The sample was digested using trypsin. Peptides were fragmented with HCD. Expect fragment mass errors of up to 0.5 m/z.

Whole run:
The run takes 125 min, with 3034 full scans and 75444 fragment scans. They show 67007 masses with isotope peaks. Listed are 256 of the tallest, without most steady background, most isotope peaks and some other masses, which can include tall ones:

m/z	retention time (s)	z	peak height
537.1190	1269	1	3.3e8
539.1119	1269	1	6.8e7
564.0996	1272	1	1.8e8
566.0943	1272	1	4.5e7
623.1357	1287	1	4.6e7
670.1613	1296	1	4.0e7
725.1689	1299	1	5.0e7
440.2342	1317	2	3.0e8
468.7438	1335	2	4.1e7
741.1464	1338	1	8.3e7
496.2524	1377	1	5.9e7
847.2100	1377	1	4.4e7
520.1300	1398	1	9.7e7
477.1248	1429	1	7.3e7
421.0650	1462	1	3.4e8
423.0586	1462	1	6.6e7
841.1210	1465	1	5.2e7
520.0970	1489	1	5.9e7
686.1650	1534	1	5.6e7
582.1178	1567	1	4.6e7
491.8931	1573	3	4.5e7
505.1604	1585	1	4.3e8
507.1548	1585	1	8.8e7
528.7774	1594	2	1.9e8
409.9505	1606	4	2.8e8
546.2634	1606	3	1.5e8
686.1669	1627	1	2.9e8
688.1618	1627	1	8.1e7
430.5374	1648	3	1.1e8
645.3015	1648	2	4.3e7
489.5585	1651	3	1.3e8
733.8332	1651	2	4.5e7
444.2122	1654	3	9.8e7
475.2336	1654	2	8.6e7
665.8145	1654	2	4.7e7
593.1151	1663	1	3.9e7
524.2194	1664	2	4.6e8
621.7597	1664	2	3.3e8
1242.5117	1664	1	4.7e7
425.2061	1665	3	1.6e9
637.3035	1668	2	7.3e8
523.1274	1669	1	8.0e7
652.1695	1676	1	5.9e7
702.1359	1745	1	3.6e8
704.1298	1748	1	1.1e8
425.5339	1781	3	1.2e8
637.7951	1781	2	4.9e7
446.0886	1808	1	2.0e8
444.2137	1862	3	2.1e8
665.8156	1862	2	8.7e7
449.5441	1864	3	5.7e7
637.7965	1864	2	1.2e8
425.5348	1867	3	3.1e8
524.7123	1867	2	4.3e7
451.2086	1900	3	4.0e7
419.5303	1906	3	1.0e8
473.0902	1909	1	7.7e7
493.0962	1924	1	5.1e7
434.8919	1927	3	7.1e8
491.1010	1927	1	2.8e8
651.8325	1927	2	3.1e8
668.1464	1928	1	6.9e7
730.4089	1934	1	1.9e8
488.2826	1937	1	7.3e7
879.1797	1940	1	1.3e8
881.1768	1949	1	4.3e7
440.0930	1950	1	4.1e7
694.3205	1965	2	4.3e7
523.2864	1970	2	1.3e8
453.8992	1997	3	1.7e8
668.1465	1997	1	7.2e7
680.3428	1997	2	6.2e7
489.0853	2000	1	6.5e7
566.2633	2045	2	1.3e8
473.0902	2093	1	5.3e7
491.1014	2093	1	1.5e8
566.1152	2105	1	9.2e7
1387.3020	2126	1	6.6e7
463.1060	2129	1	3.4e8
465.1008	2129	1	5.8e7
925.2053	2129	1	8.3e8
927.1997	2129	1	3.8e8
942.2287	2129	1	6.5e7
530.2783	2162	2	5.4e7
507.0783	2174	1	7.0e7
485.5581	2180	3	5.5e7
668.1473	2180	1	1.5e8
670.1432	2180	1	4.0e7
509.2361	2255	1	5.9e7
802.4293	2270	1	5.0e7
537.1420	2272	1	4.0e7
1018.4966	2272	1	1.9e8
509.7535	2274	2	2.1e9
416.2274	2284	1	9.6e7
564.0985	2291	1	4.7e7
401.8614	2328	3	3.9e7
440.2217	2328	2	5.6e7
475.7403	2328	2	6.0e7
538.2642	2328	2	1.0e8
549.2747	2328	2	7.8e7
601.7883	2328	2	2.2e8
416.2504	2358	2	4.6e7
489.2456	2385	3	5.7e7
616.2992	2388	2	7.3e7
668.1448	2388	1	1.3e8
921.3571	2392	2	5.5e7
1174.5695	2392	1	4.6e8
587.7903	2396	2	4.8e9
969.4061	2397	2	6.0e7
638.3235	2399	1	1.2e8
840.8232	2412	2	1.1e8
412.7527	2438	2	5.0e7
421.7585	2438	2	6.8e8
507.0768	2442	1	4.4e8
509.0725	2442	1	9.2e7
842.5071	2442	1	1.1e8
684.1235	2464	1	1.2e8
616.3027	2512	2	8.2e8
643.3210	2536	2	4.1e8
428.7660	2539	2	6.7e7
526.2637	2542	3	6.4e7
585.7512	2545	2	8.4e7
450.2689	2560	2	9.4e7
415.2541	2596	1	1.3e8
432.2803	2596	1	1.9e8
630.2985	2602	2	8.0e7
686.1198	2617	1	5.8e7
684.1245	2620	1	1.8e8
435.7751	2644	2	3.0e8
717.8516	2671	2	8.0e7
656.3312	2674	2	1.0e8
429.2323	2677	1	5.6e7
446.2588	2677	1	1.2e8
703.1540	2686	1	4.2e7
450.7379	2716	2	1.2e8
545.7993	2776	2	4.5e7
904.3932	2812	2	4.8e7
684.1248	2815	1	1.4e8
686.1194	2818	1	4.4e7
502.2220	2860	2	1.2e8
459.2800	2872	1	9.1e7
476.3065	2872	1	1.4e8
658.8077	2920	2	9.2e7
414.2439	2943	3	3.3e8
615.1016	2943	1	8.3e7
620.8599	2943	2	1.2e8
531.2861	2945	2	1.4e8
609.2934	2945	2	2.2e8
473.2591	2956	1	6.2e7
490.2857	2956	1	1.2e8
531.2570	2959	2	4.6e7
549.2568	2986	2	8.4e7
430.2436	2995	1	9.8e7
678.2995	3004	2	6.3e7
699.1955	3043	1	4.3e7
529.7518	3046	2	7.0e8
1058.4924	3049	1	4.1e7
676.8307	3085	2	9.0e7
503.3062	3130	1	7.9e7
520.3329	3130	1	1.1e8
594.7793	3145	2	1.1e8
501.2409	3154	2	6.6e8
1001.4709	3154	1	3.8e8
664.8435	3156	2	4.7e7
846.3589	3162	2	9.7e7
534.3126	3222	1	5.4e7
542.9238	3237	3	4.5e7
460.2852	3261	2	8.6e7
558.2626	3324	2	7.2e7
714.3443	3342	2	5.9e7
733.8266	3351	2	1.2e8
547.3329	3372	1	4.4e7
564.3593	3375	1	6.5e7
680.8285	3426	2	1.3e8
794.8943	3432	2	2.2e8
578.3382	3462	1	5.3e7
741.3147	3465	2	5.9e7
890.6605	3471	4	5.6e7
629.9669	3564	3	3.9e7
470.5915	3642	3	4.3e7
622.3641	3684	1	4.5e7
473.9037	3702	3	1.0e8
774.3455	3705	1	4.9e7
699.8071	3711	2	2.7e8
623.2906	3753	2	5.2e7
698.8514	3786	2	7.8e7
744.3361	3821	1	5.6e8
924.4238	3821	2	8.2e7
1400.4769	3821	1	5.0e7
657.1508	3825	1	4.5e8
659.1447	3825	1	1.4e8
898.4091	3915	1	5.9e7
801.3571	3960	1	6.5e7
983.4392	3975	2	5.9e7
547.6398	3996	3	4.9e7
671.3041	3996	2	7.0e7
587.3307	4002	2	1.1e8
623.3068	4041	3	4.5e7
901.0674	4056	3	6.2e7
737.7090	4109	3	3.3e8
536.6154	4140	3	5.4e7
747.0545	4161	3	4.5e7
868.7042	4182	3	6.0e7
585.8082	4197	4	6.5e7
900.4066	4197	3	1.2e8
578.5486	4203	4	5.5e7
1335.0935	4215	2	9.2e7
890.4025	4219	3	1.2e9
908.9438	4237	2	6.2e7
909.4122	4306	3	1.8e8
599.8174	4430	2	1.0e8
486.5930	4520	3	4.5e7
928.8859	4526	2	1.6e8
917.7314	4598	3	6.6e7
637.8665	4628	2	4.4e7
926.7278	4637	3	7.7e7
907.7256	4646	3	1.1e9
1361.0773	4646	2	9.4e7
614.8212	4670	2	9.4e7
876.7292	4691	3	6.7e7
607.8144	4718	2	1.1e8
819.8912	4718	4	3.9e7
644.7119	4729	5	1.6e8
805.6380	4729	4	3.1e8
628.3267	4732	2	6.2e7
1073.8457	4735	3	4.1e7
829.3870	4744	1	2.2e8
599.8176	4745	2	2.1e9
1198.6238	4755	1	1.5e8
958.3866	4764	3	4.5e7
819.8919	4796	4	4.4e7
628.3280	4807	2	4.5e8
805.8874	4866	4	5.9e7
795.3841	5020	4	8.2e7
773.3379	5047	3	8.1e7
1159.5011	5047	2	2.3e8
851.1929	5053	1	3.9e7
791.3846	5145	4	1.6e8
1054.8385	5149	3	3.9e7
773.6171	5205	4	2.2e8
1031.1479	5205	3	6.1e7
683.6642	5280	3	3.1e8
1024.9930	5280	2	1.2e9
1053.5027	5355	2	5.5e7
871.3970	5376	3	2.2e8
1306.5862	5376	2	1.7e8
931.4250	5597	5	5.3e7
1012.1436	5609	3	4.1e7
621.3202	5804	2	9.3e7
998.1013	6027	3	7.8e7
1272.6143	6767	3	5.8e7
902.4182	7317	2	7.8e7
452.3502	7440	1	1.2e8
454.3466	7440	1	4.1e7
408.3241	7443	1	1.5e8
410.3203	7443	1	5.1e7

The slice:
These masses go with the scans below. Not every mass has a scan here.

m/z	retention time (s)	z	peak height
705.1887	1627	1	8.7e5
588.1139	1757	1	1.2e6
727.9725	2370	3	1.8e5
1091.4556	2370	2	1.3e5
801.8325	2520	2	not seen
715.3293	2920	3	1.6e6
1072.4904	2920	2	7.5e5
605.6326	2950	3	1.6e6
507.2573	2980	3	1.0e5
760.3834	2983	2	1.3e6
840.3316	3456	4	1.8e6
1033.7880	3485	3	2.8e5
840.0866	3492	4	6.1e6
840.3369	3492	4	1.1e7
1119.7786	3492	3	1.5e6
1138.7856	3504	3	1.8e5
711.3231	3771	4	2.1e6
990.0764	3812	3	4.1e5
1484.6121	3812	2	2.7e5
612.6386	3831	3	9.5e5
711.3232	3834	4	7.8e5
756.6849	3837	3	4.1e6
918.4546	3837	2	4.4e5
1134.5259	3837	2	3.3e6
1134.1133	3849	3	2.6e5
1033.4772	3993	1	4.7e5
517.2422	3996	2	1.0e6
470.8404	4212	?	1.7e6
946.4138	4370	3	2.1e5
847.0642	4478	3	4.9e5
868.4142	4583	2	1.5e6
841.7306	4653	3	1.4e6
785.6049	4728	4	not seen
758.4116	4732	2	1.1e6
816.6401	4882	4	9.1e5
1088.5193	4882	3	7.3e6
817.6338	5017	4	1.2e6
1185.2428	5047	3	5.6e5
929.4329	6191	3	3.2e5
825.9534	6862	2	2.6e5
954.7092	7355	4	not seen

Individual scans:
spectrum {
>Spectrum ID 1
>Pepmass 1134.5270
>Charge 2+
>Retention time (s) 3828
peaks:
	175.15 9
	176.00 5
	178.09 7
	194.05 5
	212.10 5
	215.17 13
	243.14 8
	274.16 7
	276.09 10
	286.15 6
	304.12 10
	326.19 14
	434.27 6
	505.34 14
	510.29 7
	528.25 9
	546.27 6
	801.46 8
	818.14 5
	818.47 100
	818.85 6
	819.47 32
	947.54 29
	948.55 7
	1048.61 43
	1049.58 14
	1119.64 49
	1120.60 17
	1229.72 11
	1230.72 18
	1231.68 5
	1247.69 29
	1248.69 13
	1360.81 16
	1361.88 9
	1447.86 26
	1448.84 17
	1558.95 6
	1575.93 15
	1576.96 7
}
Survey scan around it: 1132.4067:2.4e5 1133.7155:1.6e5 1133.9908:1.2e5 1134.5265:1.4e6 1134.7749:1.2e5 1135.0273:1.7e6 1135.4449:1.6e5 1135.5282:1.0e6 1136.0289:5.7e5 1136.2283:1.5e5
Candidate: EITSDFQSLQATEPSEAC[+57.0215]VR - 99%
Fragment assignments:
175.15,y1
215.17,a2
243.14,b2
274.16,y2
326.19,b3-H2O
434.27,y3
505.34,y4
528.25,b5-H2O
546.27,b5
801.46,y7-NH3
818.47,y7
947.54,y8
948.55,y8 M+1
1048.61,y9
1049.58,y9 M+1
1119.64,y10
1120.60,y10 M+1
1229.72,y11-H2O
1230.72,y11-NH3
1231.68,y11-NH3 M+1
1247.69,y11
1248.69,y11 M+1
1360.81,y12
1361.88,y12 M+1
1447.86,y13
1448.84,y13 M+1
1558.95,y14-NH3
1575.93,y14
1576.96,y14 M+1

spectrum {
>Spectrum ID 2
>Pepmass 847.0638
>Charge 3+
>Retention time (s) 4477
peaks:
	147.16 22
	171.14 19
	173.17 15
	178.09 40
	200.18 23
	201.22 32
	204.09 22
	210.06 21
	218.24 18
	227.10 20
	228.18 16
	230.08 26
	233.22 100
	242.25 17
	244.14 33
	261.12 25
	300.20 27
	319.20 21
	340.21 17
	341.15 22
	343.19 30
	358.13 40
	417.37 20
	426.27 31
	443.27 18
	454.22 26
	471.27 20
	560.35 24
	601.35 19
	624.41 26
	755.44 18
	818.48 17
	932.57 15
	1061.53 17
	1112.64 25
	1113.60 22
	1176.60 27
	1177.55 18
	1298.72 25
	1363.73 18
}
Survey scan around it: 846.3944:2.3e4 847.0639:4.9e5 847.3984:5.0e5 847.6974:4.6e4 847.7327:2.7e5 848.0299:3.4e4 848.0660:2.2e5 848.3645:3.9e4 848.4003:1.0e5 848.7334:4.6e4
Candidate: FLQDNIVAEFSVDENGHM[+15.9949]SATAK - 99%
Fragment assignments:
147.16,y1
200.18,y2-H2O
201.22,y2-NH3
218.24,y2
233.22,a2
261.12,b2
319.20,y3
426.27,y12³⁺
601.35,b5-NH3
624.41,y6
755.44,y14²⁺
818.48,y8
932.57,y9
1061.53,y10
1176.60,y11
1363.73,b12

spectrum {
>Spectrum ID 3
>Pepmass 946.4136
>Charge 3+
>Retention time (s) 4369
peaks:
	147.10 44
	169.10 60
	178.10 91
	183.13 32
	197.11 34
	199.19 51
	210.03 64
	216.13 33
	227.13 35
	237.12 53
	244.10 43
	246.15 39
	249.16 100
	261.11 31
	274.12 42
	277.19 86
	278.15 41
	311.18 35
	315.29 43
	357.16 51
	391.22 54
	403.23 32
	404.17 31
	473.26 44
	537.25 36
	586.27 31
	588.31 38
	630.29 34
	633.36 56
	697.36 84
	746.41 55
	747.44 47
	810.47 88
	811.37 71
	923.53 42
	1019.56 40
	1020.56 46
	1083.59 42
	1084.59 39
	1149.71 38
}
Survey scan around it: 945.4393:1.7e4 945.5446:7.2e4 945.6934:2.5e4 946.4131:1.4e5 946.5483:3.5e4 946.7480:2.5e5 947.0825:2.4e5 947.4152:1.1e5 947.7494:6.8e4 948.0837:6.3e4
Candidate: IYNPVC[+57.0215]GTDGVTYANEC[+57.0215]LLC[+57.0215]M[+15.9949]ENK - 90%
Fragment assignments:
147.10,y1
249.16,a2
261.11,y2
277.19,b2
391.22,b3
537.25,y4
697.36,y5
810.47,y6
923.53,y7
1020.56,b9
1083.59,y8

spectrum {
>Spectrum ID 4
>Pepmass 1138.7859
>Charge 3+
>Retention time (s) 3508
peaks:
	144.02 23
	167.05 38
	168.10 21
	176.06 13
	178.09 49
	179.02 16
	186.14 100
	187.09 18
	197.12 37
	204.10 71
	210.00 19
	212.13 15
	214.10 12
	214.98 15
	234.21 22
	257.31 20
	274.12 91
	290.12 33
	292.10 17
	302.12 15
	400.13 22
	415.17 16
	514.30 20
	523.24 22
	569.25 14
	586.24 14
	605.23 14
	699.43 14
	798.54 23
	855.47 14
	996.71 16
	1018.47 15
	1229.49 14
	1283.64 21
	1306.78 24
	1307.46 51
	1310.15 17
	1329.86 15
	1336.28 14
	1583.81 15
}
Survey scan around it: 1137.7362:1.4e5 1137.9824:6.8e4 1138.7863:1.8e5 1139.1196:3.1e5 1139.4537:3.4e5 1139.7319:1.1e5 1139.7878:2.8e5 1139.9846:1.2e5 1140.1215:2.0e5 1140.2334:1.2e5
Candidate: [+57.0215]-KVDADLVC[+57.0215]PDFC[+57.0215]C[+57.0215]GHC[+57.0215]YNQYC[+57.0215]C[+57.0215]SDVSK - 40%
Fragment assignments:
167.05,y3²⁺
186.14,b1
234.21,y2
257.31,a2
400.13,b3 or b7²⁺
569.25,b5-NH3
586.24,b5
699.43,b6
798.54,b7
855.47,y7
996.71,b16²⁺
1018.47,y8
1583.81,y12

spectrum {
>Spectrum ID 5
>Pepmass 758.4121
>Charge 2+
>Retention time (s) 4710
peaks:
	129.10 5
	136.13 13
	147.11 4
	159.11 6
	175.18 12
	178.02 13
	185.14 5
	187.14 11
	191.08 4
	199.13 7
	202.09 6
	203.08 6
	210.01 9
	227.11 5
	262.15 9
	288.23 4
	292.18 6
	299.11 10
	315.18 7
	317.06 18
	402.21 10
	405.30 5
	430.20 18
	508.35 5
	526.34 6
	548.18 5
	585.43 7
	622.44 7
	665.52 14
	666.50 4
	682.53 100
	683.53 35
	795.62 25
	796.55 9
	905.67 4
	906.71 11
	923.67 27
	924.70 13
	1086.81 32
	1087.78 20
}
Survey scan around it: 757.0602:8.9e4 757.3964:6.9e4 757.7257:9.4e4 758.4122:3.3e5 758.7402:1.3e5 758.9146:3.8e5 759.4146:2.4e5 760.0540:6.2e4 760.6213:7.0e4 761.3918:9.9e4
Candidate: DSNLYQLPPSLLR - 99%
Fragment assignments:
136.13,immonium Y
175.18,y1 or a2
185.14,b2-H2O
203.08,b2
288.23,y2
299.11,b3-H2O
317.06,b3
402.21,a4
430.20,b4
585.43,y5
665.52,y6-NH3
666.50,y6-NH3 M+1
682.53,y6
683.53,y6 M+1
795.62,y7
796.55,y7 M+1
905.67,y8-H2O
906.71,y8-NH3
923.67,y8
924.70,y8 M+1
1086.81,y9
1087.78,y9 M+1

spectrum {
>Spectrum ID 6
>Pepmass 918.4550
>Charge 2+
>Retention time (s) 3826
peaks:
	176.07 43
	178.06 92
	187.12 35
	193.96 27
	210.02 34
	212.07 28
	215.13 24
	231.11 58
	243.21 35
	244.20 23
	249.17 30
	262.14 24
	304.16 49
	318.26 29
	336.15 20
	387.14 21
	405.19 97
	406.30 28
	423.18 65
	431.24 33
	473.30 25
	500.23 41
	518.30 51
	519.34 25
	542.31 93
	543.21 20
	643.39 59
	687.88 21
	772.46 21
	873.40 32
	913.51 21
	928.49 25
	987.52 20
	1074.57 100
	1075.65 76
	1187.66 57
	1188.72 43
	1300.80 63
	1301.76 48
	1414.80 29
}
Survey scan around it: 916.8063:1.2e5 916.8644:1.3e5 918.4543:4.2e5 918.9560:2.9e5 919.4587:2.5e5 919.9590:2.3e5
Candidate: SSFTILLSNTETHEEK - 99%
Fragment assignments:
304.16,b3-H2O
405.19,y3 or b4-H2O
423.18,b4
518.30,b5-H2O
542.31,y4
543.21,y4 M+1
643.39,y5
772.46,y6
873.40,y7
987.52,y8
1074.57,y9
1075.65,y9 M+1
1187.66,y10
1188.72,y10 M+1
1300.80,y11
1301.76,y11 M+1
1414.80,b13-NH3

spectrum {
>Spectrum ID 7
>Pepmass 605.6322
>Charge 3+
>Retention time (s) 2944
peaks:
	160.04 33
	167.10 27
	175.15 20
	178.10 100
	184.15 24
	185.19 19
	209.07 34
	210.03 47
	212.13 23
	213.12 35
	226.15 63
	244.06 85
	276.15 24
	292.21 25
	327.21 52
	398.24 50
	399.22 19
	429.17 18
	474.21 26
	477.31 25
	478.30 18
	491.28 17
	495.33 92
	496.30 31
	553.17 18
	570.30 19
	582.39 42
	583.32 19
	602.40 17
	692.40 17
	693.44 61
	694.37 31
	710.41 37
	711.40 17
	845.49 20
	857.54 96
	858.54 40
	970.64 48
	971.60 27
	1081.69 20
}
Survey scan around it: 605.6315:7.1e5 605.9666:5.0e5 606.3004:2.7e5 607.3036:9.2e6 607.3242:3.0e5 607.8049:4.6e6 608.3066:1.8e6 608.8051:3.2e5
Candidate: DKPDNFQLFQSPH[+57.0215]GK - 70%
Fragment assignments:
226.15,b2-H2O
244.06,b2
398.24,y3
399.22,y3 M+1
429.17,y7²⁺
495.33,y4
496.30,y4 M+1
553.17,b9²⁺ or b5-NH3
570.30,b5
582.39,y5
583.32,y5 M+1
692.40,y6-H2O
693.44,y6-NH3
694.37,y6-NH3 M+1
710.41,y6
711.40,y6 M+1
845.49,b7
857.54,y7
858.54,y7 M+1
970.64,y8
971.60,y8 M+1

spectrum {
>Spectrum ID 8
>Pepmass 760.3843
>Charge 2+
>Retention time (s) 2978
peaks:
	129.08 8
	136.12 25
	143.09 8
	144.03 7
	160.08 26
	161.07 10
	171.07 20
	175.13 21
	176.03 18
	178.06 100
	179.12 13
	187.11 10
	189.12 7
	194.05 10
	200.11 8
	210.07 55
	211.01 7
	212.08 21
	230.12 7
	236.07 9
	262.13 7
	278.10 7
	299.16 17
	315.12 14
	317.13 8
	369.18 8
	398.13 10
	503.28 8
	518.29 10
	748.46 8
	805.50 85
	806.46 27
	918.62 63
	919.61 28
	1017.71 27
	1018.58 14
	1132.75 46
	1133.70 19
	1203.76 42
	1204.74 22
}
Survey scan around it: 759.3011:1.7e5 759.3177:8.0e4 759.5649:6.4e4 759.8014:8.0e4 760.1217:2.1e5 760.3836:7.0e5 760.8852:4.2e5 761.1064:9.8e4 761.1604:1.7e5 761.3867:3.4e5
Candidate: STQADVIGTETLER - 99%
Fragment assignments:
171.07,b2-H2O
175.13,y1
189.12,b2
299.16,b3-H2O
317.13,b3
503.28,b5
518.29,y4
748.46,y6
805.50,y7
806.46,y7 M+1
918.62,y8
919.61,y8 M+1
1017.71,y9
1018.58,y9 M+1
1132.75,y10
1133.70,y10 M+1
1203.76,y11
1204.74,y11 M+1

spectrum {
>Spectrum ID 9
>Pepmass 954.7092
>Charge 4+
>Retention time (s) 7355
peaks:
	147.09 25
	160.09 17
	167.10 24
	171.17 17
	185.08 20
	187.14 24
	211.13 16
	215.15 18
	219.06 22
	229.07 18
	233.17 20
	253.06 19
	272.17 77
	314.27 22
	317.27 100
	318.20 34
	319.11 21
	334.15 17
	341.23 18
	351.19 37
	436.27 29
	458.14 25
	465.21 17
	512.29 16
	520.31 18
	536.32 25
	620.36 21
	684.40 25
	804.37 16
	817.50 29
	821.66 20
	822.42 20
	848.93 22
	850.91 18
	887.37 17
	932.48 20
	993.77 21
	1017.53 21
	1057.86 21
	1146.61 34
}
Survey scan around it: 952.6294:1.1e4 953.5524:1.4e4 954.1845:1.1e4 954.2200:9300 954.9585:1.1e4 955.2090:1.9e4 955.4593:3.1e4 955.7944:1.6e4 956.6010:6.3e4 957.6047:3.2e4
Candidate: none found

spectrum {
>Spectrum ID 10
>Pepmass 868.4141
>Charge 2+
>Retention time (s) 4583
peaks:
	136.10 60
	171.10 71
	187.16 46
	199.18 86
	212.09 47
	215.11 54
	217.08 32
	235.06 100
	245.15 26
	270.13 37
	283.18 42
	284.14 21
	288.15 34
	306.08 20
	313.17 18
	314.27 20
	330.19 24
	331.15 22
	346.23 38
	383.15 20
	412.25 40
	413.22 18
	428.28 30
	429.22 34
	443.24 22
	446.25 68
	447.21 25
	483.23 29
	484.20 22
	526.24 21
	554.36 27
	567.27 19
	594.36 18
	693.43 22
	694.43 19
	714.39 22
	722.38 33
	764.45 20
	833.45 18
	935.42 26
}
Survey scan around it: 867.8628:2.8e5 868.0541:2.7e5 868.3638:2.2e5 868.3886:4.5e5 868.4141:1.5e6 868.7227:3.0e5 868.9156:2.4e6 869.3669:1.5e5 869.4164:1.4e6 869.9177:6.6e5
Candidate: VVFTDC[+57.0215]PGQEAALLTD - 90%
Fragment assignments:
171.10,a2
199.18,b2
217.08,y2-H2O
235.06,y2
330.19,y3-H2O
346.23,b3
429.22,b4-H2O
443.24,y4-H2O
714.39,y7-H2O
722.38,b6

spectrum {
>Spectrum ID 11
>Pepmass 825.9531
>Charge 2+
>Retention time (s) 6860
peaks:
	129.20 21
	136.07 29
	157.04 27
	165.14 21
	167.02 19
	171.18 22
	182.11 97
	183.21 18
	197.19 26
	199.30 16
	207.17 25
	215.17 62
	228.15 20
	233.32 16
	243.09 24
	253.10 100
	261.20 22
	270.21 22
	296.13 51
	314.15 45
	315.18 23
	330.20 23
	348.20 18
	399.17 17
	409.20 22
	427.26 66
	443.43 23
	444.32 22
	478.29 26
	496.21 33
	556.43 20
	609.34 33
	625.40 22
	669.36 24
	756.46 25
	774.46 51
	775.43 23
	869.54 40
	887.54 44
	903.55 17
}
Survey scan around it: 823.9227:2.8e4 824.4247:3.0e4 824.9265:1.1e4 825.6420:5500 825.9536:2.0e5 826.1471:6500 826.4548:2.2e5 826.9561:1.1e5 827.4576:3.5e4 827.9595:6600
Candidate: ELPSEISIFLLGVAY - 99%
Fragment assignments:
136.07,immonium Y
182.11,y1
215.17,a2
243.09,b2
253.10,y2
399.17,a4
409.20,y4 or b4-H2O
427.26,b4
669.36,b6
756.46,b7
869.54,b8

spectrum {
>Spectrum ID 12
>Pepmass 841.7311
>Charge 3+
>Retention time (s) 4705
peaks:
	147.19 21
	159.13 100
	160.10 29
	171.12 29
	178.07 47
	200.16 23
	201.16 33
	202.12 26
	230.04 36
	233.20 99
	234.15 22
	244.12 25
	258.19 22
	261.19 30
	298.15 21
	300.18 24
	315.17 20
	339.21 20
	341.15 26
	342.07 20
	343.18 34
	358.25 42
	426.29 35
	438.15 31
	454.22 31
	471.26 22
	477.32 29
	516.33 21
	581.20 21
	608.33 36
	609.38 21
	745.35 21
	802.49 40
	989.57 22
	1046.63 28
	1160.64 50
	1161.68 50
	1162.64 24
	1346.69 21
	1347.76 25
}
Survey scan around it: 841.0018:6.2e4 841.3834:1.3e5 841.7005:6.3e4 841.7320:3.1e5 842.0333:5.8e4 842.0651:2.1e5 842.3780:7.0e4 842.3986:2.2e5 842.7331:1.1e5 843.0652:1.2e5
Against scan 2, the neutral mass is about 16.00 Da lighter. Shared peaks include that scan's b2 and y1. Shifted by that mass: scan 2's y6 to 608.33, y8 to 802.49, y11 to 1160.64.
Candidate: FLQDNIVAEFSVDENGHMSATAK - 90%
Fragment assignments:
147.19,y1
200.16,y2-H2O
201.16,y2-NH3
233.20,a2
261.19,b2
477.32,y5
581.20,y11²⁺
608.33,y6
745.35,y7
802.49,y8
1160.64,y11
1346.69,y13

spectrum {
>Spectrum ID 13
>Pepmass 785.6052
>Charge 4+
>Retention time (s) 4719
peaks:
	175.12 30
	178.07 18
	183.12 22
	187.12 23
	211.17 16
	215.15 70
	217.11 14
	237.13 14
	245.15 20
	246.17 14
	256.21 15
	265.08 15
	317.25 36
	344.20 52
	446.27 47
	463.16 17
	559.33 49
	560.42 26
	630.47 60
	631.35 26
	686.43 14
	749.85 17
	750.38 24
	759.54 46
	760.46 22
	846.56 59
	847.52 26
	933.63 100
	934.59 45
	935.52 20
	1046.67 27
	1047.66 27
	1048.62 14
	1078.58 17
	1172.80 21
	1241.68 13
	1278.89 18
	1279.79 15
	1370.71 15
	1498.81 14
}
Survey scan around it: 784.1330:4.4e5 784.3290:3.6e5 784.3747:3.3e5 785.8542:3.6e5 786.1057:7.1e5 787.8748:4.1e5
Candidate: VDEFPLC[+57.0215]GH[+57.0215]MVSDEYEQLSSEALEAAR - 35% or VDEFPLC[+57.0215]GHMVSDE[+57.0215]YEQLSSEALEAAR - 10% or VDEFPLC[+57.0215]GHMVSDEYE[+57.0215]QLSSEALEAAR - 10% or VDEFPLC[+57.0215]GHMVSD[+57.0215]EYEQLSSEALEAAR - 5%
Localization is not certain.
Fragment assignments, taking the likeliest candidate:
175.12,y1
187.12,a2
215.15,b2
317.25,y3
344.20,b3
446.27,y4
559.33,y5
630.47,y6
631.35,y6 M+1
759.54,y7
760.46,y7 M+1
846.56,y8
847.52,y8 M+1
933.63,y9
934.59,y9 M+1
1046.67,y10

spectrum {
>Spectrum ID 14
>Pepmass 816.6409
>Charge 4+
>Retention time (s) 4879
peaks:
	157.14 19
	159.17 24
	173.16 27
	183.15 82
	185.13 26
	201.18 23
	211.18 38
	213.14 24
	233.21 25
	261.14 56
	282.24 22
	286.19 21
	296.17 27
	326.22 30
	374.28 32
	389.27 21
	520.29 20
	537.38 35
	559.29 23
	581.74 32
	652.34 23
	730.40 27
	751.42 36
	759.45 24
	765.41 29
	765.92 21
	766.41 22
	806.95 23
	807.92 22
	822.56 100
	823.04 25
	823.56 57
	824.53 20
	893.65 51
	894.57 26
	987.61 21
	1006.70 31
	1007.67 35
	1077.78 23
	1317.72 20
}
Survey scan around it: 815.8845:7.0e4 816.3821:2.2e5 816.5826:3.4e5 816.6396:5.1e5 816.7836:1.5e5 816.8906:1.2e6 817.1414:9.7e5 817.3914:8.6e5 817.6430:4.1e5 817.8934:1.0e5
Candidate: LDPIAGYKEPAC[+57.0215]DDPDTEQAALAAVDYINK - 90%
Fragment assignments:
201.18,a2
211.18,b2-H2O
261.14,y2
326.22,b3
374.28,y3
520.29,y4-NH3
537.38,y4
652.34,y5
730.40,b7
751.42,y6
822.56,y7
893.65,y8
894.57,y8 M+1
987.61,b9
1006.70,y9
1077.78,y10

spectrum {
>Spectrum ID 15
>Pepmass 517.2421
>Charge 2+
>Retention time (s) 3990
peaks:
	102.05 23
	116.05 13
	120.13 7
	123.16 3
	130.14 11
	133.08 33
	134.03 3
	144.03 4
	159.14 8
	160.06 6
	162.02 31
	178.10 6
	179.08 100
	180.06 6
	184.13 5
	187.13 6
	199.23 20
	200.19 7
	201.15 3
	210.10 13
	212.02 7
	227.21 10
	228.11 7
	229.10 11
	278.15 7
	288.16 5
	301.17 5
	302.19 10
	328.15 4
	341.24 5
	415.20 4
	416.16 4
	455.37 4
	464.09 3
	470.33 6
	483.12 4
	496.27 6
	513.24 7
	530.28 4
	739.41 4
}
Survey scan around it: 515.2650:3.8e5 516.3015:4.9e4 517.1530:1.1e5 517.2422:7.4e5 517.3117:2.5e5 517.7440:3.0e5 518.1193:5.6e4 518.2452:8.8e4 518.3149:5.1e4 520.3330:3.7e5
Candidate: LLNNWDVC[+57.0215] - 99%
Fragment assignments:
159.14,immonium W
162.02,y1-NH3
179.08,y1
199.23,a2
210.10,b2-NH3
227.21,b2
278.15,y2
341.24,b3
455.37,b4
739.41,b6-NH3

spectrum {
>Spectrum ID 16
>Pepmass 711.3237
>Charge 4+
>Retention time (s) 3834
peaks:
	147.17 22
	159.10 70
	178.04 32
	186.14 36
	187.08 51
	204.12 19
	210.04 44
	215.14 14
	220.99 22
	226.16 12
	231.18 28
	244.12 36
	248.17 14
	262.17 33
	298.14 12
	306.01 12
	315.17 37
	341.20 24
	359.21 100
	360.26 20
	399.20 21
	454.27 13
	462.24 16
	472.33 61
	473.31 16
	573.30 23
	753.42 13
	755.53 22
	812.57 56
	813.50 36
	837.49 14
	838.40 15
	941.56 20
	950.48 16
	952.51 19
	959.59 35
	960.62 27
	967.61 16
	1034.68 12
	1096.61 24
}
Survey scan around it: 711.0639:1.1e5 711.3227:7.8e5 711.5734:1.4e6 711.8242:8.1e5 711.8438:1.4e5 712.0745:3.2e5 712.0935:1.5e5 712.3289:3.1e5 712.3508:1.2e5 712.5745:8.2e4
Candidate: ADQFAN[+0.9840]EWGQSGKDPNHFGPADLPDK - 40% or ADQFANEWGQSGKDPN[+0.9840]HFGPADLPDK - 25% or ADQFANEWGQ[+0.9840]SGKDPNHFGPADLPDK - 15%
Localization is not certain.
Fragment assignments, taking the likeliest candidate:
147.17,y1
159.10,immonium W
187.08,b2
262.17,y2
298.14,b3-NH3
315.17,b3
341.20,y3-H2O
359.21,y3
360.26,y3 M+1
454.27,y4-H2O
462.24,b4
472.33,y4
473.31,y4 M+1
755.53,y7
812.57,y8
813.50,y8 M+1
941.56,y9-H2O
959.59,y9
960.62,y9 M+1
1096.61,y10

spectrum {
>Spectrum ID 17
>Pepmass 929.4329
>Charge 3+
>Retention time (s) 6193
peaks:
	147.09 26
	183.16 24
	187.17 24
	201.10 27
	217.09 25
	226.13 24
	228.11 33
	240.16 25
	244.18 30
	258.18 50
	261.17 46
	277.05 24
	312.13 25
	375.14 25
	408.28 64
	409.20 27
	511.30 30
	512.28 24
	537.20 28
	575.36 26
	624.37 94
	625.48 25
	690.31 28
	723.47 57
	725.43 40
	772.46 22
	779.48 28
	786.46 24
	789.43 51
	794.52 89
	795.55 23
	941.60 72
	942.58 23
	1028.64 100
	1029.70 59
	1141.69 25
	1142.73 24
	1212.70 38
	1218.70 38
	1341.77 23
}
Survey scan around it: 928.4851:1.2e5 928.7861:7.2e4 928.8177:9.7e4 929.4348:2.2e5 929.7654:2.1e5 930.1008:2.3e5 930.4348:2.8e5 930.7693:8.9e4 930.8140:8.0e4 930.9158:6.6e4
Candidate: GGLM[+15.9949]EADVNEEGVQEALSFAVSEFNK - 99%
Fragment assignments:
147.09,y1
228.11,b3
261.17,y2
375.14,b4
408.28,y3
537.20,y4
575.36,b6
624.37,y5
625.48,y5 M+1
690.31,b7
723.47,y6
789.43,b8
794.52,y7
795.55,y7 M+1
941.60,y8
1028.64,y9
1029.70,y9 M+1
1141.69,y10
1212.70,y11
1218.70,b12
1341.77,y12

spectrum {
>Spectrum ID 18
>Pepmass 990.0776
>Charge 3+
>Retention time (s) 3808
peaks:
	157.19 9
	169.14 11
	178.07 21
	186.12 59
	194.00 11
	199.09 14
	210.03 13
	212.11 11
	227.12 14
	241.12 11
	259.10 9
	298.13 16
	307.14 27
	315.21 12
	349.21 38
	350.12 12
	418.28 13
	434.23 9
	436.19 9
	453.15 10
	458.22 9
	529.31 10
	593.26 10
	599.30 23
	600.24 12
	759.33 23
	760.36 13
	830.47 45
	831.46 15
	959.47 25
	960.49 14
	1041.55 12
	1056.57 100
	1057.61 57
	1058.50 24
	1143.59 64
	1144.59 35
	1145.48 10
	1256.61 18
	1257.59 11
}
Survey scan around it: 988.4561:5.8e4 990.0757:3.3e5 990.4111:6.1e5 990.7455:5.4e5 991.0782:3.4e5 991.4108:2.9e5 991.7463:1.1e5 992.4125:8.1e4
Candidate: GQYLSM[+15.9949]DTEVEEENALSPEAC[+57.0215]YEC[+57.0215]K - 99%
Fragment assignments:
169.14,b2-NH3
186.12,b2
307.14,y2
349.21,b3
350.12,b3 M+1
418.28,y3-H2O
436.19,y3
599.30,y4
600.24,y4 M+1
759.33,y5
760.36,y5 M+1
830.47,y6
831.46,y6 M+1
959.47,y7
960.49,y7 M+1
1041.55,b9
1056.57,y8
1057.61,y8 M+1
1143.59,y9
1144.59,y9 M+1
1256.61,y10
1257.59,y10 M+1

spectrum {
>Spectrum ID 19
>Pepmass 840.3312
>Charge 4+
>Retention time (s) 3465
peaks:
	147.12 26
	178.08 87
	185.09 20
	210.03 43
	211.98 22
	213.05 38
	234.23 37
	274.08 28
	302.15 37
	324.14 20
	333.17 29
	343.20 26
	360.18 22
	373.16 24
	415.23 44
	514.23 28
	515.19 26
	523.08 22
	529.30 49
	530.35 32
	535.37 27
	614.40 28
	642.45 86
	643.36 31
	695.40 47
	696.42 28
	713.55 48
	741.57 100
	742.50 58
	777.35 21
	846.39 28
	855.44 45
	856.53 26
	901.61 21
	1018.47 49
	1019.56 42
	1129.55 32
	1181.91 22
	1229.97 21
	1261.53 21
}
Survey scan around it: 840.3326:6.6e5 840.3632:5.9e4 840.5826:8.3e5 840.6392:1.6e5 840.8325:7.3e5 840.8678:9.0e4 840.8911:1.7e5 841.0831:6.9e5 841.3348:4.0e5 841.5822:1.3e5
Candidate: KVDADLVC[+57.0215]PDFC[+57.0215]C[+57.0215]GHC[+57.0215]YN[+0.9840]QYC[+57.0215]C[+57.0215]SDVSK - 70% or KVDADLVC[+57.0215]PDFC[+57.0215]C[+57.0215]GHC[+57.0215]YNQ[+0.9840]YC[+57.0215]C[+57.0215]SDVSK - 25%
Localization is not certain.
Fragment assignments, taking the likeliest candidate:
147.12,y1
234.23,y2
333.17,y3
343.20,b3
529.30,b5
535.37,y5
614.40,a6
642.45,b6
643.36,b6 M+1
695.40,y6
741.57,b7
742.50,b7 M+1
855.44,y7
856.53,y7 M+1
901.61,b8
1018.47,y8
1129.55,y9-NH3
1261.53,y10

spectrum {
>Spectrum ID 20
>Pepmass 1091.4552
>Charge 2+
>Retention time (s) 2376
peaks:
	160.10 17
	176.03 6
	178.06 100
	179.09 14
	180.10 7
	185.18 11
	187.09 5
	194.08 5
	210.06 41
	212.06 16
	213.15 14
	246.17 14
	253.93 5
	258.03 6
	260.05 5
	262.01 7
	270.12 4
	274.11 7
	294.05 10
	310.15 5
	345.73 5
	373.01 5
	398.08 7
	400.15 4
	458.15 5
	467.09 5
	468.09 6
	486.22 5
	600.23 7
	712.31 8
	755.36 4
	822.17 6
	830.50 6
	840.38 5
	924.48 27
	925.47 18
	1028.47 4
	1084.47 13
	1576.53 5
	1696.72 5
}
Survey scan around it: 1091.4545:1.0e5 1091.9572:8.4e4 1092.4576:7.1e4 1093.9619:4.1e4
Candidate: VILC[+57.0215]PDGQSQC[+57.0215]PDGSTC[+57.0215]C[+57.0215]K - 90%
Fragment assignments:
185.18,a2
467.09,y3
486.22,b4
712.31,y6
755.36,b7
924.48,y8
925.47,y8 M+1
1084.47,y9
1696.72,y15

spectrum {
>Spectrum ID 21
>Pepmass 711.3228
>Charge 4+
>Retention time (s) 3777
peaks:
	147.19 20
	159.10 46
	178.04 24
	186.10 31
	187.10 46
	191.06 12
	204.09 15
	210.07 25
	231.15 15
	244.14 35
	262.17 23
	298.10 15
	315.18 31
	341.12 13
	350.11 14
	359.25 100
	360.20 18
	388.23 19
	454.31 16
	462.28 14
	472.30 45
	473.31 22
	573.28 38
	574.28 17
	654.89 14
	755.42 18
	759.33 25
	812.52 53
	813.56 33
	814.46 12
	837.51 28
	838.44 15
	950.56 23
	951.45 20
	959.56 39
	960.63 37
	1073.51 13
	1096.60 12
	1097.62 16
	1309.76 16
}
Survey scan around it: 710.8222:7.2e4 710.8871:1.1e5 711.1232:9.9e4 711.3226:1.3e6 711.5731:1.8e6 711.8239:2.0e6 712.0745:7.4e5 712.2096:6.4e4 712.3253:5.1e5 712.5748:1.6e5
Candidate: ADQFANEWGQSGKDPN[+0.9840]HFGPADLPDK - 75% or ADQFAN[+0.9840]EWGQSGKDPNHFGPADLPDK - 5%
Localization is not certain.
Fragment assignments, taking the likeliest candidate:
147.19,y1
159.10,immonium W
187.10,b2
244.14,y2-H2O
262.17,y2
298.10,b3-NH3
315.18,b3
359.25,y3
360.20,y3 M+1
454.31,y4-H2O
462.28,b4
472.30,y4
654.89,y12²⁺
755.42,y7
812.52,y8
813.56,y8 M+1
959.56,y9
1096.60,y10

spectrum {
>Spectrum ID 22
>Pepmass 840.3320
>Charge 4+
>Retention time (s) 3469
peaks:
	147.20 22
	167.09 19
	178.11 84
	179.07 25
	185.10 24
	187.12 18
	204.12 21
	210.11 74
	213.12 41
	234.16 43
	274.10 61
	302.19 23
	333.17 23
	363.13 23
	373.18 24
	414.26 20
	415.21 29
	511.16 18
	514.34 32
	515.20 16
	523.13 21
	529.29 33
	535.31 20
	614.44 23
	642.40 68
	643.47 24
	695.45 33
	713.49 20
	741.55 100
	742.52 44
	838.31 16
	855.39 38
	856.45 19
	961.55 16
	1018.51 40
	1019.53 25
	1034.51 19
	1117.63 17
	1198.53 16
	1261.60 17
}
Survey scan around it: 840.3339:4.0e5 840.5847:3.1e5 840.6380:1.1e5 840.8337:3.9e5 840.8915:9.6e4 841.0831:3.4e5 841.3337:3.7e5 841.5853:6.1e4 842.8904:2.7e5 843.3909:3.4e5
Candidate: KVDADLVC[+57.0215]PDFC[+57.0215]C[+57.0215]GHC[+57.0215]YN[+0.9840]QYC[+57.0215]C[+57.0215]SDVSK - 60% or KVDADLVC[+57.0215]PDFC[+57.0215]C[+57.0215]GHC[+57.0215]YNQ[+0.9840]YC[+57.0215]C[+57.0215]SDVSK - 25%
Localization is not certain.
Fragment assignments, taking the likeliest candidate:
147.20,y1
167.09,y3²⁺
234.16,y2
333.17,y3
414.26,b4
529.29,b5
535.31,y5
614.44,a6
642.40,b6
643.47,b6 M+1
695.45,y6
713.49,a7
741.55,b7
742.52,b7 M+1
838.31,y7-NH3
855.39,y7
856.45,y7 M+1
1018.51,y8
1019.53,y8 M+1
1261.60,y10

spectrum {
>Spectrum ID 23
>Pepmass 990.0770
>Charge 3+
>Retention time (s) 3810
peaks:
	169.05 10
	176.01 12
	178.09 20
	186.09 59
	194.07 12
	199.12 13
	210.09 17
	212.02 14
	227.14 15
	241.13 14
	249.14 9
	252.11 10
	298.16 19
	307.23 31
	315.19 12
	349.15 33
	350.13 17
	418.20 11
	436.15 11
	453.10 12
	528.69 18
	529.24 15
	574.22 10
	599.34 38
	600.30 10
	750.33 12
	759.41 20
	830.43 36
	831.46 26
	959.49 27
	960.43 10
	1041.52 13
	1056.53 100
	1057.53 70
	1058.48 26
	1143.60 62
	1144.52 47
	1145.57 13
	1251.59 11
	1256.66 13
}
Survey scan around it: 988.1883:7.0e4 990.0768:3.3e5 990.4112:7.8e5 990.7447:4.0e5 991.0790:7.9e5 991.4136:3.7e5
The same precursor as scan 18 and at about the same time. Shared peaks include scan 18's y3, y4, y5, y6, y7, y8, y9 and y10.
Candidate: GQYLSM[+15.9949]DTEVEEENALSPEAC[+57.0215]YEC[+57.0215]K - 99%
Fragment assignments:
186.09,b2
307.23,y2
349.15,b3
418.20,y3-H2O
436.15,y3
599.34,y4
600.30,y4 M+1
759.41,y5
830.43,y6
959.49,y7
960.43,y7 M+1
1041.52,b9
1056.53,y8
1057.53,y8 M+1
1143.60,y9
1144.52,y9 M+1
1251.59,b11-H2O
1256.66,y10

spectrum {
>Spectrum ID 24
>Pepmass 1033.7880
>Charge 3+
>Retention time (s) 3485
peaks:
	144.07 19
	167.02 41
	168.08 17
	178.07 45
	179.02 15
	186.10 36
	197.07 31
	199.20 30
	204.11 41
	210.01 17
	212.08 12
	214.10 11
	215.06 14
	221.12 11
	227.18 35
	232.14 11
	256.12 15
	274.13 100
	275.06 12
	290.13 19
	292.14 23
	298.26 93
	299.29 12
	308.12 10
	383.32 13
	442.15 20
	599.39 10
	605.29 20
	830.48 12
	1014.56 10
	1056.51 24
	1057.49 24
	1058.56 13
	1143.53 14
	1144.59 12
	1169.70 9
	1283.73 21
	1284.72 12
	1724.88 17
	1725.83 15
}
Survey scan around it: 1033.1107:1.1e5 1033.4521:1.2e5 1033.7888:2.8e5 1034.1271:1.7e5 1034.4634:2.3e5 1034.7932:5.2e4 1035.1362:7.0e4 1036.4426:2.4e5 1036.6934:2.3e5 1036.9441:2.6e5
Candidate: QGEGDTRSGGDEQQELQDYGSE[+57.0215]PFEKR - 15% or QGEGDTRSGGDEQQELQDYGSEPFE[+57.0215]KR - 15%
Localization is not certain.
Fragment assignments, taking the likeliest candidate:
186.10,b2
290.13,y4²⁺
1169.70,y9

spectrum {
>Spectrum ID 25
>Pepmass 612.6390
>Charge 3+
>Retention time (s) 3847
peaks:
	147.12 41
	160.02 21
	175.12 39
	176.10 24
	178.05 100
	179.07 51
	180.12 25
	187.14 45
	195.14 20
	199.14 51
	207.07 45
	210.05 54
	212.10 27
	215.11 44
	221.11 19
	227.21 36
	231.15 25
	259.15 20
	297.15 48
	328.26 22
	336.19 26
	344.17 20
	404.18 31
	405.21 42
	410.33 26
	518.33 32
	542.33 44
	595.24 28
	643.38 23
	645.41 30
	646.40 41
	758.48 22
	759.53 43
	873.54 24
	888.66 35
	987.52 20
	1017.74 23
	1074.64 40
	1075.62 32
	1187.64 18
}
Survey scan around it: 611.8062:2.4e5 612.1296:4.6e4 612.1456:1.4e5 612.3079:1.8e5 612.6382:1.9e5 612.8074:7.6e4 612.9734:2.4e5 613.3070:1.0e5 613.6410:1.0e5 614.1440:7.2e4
The same neutral mass as scan 6, at another charge and at about the same time. Shared peaks include scan 6's y4, y5, y7, y8, y9 and y10.
Candidate: SSFTILLSNTETHEEK - 99%
Fragment assignments:
147.12,y1
175.12,b2
212.10,b4²⁺
259.15,y2-NH3
405.21,y3
518.33,b5-H2O
542.33,y4
643.38,y5
873.54,y7
987.52,y8
1074.64,y9
1075.62,y9 M+1
1187.64,y10

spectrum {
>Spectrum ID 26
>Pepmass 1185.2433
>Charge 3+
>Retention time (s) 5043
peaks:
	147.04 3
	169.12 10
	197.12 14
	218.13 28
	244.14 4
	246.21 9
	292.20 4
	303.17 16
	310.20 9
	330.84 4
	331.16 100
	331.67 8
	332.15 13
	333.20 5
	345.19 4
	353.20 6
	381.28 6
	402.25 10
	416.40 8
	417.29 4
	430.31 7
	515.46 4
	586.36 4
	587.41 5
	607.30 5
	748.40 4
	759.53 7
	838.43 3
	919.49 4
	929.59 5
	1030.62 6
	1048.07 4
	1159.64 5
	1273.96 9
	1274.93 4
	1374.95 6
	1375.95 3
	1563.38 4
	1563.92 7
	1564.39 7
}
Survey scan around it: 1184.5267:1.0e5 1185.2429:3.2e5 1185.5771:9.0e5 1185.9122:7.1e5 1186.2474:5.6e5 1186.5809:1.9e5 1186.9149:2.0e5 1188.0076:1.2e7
Candidate: C[+57.0215]GLVPVLAENYENEGTGC[+57.0215]TDTPEKGYLAVAVVK - 90%
Fragment assignments:
147.04,y1
218.13,b2
246.21,y2
303.17,a3
331.16,b3
345.19,y3
402.25,a4
416.40,y4
430.31,b4
515.46,y5
586.36,y6
919.49,y9
1030.62,y10-NH3
1048.07,y20²⁺
1273.96,y12
1274.93,y12 M+1
1374.95,y13
1375.95,y13 M+1

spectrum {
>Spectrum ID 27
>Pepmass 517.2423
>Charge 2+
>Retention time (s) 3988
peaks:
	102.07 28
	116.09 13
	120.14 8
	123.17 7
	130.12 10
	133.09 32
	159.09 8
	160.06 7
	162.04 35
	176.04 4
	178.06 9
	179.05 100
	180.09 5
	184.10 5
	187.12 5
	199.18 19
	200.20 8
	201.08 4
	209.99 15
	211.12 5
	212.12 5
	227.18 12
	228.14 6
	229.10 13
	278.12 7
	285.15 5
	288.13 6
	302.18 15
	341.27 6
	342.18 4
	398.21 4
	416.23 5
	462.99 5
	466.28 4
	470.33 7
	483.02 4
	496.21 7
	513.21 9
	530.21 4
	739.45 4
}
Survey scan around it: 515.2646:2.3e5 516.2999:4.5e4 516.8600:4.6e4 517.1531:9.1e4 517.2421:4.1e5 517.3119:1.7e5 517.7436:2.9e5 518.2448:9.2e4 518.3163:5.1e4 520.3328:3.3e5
The same precursor as scan 15 and at about the same time. The peaks in common include scan 15's b2, b3, y1 and y2.
Candidate: LLNNWDVC[+57.0215] - 95%
Fragment assignments:
159.09,immonium W
162.04,y1-NH3
179.05,y1
199.18,a2
227.18,b2
278.12,y2
341.27,b3
739.45,b6-NH3

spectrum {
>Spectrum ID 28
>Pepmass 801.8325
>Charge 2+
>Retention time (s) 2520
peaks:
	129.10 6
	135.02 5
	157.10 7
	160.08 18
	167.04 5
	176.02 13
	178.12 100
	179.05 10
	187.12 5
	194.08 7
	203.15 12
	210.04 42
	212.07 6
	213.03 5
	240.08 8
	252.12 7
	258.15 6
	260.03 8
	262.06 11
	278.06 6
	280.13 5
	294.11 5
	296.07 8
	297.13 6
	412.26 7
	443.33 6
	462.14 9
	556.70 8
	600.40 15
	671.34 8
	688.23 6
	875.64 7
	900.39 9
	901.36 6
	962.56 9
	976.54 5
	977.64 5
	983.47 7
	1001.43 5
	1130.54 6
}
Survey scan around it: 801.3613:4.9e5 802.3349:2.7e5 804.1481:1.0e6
Candidate: EPAC[+57.0215]DDPDTEQAALA - 90%
Fragment assignments:
203.15,y2
280.13,b3-H2O
688.23,b6
900.39,b8
901.36,b8 M+1
983.47,b9-H2O
1001.43,b9
1130.54,b10

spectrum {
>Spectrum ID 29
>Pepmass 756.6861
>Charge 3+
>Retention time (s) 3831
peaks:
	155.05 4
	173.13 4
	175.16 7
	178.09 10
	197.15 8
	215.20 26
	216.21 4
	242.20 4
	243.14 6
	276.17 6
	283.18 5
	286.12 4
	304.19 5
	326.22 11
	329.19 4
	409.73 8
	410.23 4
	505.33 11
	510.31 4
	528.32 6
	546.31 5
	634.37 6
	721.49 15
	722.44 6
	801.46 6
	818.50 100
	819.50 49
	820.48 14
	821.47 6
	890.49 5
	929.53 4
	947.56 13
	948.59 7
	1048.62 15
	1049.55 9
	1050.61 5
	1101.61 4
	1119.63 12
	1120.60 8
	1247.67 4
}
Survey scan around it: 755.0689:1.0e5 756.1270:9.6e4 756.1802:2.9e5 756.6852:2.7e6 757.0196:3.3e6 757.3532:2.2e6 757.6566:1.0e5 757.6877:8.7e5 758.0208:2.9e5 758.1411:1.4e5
Same neutral mass as scan 1, at another charge and at about the same time. The peaks in common include scan 1's b5, y1, y4, y7, y8, y9, y10 and y11.
Candidate: EITSDFQSLQATEPSEAC[+57.0215]VR - 99%
Fragment assignments:
175.16,y1
215.20,a2
243.14,b2
326.22,b3-H2O
409.73,y7²⁺
505.33,y4
528.32,b5-H2O
546.31,b5
634.37,y5
721.49,y6
722.44,y6 M+1
801.46,y7-NH3
818.50,y7
819.50,y7 M+1
821.47,b7
890.49,b8-H2O
929.53,y8-H2O
947.56,y8
948.59,y8 M+1
1048.62,y9
1049.55,y9 M+1
1101.61,y10-H2O
1119.63,y10
1120.60,y10 M+1
1247.67,y11

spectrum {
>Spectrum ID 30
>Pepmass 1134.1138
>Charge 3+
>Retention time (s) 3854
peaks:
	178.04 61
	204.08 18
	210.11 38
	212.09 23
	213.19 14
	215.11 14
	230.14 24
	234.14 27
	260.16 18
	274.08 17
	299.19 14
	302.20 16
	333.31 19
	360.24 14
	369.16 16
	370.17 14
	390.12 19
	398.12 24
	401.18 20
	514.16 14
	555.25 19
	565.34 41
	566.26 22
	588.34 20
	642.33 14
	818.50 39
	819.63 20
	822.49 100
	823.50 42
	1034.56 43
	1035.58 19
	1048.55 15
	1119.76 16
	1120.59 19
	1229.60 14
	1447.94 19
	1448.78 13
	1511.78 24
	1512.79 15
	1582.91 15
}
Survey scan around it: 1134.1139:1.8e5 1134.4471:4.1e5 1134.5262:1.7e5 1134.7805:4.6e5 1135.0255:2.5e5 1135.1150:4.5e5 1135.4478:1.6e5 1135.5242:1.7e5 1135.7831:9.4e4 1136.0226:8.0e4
Candidate: no peptide assigned

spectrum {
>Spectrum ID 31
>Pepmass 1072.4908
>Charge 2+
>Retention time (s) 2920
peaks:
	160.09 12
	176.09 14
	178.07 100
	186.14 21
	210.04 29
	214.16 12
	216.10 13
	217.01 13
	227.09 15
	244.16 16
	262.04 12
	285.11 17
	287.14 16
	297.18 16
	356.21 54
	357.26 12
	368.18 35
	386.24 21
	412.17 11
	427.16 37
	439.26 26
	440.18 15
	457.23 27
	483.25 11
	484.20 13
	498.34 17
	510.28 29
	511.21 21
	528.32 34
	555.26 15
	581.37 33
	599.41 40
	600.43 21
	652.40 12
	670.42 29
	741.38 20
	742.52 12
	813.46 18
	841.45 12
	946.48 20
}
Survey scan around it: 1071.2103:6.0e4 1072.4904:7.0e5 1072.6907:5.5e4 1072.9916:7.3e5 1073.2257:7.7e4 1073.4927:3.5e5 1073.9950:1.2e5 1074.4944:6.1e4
Candidate: TAAAAAAAAAAEQEPEEAGATGQS - 90%
Fragment assignments:
216.10,a3 or y2-H2O
244.16,b3
287.14,a4
297.18,b4-H2O
368.18,b5-H2O
386.24,b5
439.26,b6-H2O
457.23,b6
510.28,b7-H2O
528.32,b7
581.37,b8-H2O
599.41,b8
652.40,b9-H2O
670.42,b9
741.38,b10
742.52,b10 M+1
946.48,y10

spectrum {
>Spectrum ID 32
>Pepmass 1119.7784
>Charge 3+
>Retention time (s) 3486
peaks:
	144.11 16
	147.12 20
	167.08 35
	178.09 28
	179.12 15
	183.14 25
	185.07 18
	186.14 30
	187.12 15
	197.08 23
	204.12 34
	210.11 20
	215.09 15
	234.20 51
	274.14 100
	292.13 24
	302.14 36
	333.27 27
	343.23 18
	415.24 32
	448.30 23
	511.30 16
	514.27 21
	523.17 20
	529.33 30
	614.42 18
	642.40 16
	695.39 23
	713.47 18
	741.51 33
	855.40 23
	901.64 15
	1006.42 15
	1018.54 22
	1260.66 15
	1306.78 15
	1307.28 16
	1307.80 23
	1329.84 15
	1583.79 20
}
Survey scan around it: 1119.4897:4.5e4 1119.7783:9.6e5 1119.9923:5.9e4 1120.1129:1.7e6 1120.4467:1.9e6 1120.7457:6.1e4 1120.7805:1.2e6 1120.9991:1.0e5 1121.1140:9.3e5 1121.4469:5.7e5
Candidate: KVDADLVC[+57.0215]PDFC[+57.0215]C[+57.0215]GHC[+57.0215]YNQYC[+57.0215]C[+57.0215]SDVSK - 99%
Fragment assignments:
147.12,y1
167.08,y3²⁺
234.20,y2
333.27,y3
343.23,b3
448.30,y4
511.30,b5-H2O
529.33,b5
614.42,a6
642.40,b6
695.39,y6
713.47,a7
741.51,b7
855.40,y7
901.64,b8
1018.54,y8
1260.66,b11 or y10
1583.79,y12

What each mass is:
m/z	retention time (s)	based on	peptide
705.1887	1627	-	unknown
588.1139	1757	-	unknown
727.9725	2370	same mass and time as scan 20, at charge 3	VILC[+57.0215]PDGQSQC[+57.0215]PDGSTC[+57.0215]C[+57.0215]K
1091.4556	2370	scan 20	VILC[+57.0215]PDGQSQC[+57.0215]PDGSTC[+57.0215]C[+57.0215]K
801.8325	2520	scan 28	EPAC[+57.0215]DDPDTEQAALA
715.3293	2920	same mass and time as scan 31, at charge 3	TAAAAAAAAAAEQEPEEAGATGQS
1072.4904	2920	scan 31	TAAAAAAAAAAEQEPEEAGATGQS
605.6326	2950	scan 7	DKPDNFQLFQSPH[+57.0215]GK (uncertain)
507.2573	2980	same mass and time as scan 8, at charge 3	STQADVIGTETLER
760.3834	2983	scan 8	STQADVIGTETLER
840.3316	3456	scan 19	KVDADLVC[+57.0215]PDFC[+57.0215]C[+57.0215]GHC[+57.0215]YN[+0.9840]QYC[+57.0215]C[+57.0215]SDVSK (site uncertain)
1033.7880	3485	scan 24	QGEGDTRSGGDEQQELQDYGSE[+57.0215]PFEKR (only a guess)
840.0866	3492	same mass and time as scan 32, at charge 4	KVDADLVC[+57.0215]PDFC[+57.0215]C[+57.0215]GHC[+57.0215]YNQYC[+57.0215]C[+57.0215]SDVSK
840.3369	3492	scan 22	KVDADLVC[+57.0215]PDFC[+57.0215]C[+57.0215]GHC[+57.0215]YN[+0.9840]QYC[+57.0215]C[+57.0215]SDVSK (uncertain)
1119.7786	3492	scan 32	KVDADLVC[+57.0215]PDFC[+57.0215]C[+57.0215]GHC[+57.0215]YNQYC[+57.0215]C[+57.0215]SDVSK
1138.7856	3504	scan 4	[+57.0215]-KVDADLVC[+57.0215]PDFC[+57.0215]C[+57.0215]GHC[+57.0215]YNQYC[+57.0215]C[+57.0215]SDVSK (only a guess)
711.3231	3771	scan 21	ADQFANEWGQSGKDPN[+0.9840]HFGPADLPDK (uncertain)
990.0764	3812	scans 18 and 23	GQYLSM[+15.9949]DTEVEEENALSPEAC[+57.0215]YEC[+57.0215]K
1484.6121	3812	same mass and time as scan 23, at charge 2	GQYLSM[+15.9949]DTEVEEENALSPEAC[+57.0215]YEC[+57.0215]K
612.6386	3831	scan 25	SSFTILLSNTETHEEK
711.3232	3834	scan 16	ADQFAN[+0.9840]EWGQSGKDPNHFGPADLPDK (only a guess)
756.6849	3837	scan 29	EITSDFQSLQATEPSEAC[+57.0215]VR
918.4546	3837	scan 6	SSFTILLSNTETHEEK
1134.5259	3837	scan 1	EITSDFQSLQATEPSEAC[+57.0215]VR
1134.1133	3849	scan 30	unknown
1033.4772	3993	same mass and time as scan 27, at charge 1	LLNNWDVC[+57.0215]
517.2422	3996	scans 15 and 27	LLNNWDVC[+57.0215]
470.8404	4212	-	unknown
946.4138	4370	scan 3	IYNPVC[+57.0215]GTDGVTYANEC[+57.0215]LLC[+57.0215]M[+15.9949]ENK
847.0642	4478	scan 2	FLQDNIVAEFSVDENGHM[+15.9949]SATAK
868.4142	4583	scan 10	VVFTDC[+57.0215]PGQEAALLTD
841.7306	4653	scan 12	FLQDNIVAEFSVDENGHMSATAK
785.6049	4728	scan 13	VDEFPLC[+57.0215]GH[+57.0215]MVSDEYEQLSSEALEAAR (only a guess)
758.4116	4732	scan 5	DSNLYQLPPSLLR
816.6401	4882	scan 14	LDPIAGYKEPAC[+57.0215]DDPDTEQAALAAVDYINK
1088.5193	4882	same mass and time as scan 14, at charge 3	LDPIAGYKEPAC[+57.0215]DDPDTEQAALAAVDYINK
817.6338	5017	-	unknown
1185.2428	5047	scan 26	C[+57.0215]GLVPVLAENYENEGTGC[+57.0215]TDTPEKGYLAVAVVK
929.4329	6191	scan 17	GGLM[+15.9949]EADVNEEGVQEALSFAVSEFNK
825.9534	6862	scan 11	ELPSEISIFLLGVAY
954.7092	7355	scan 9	unknown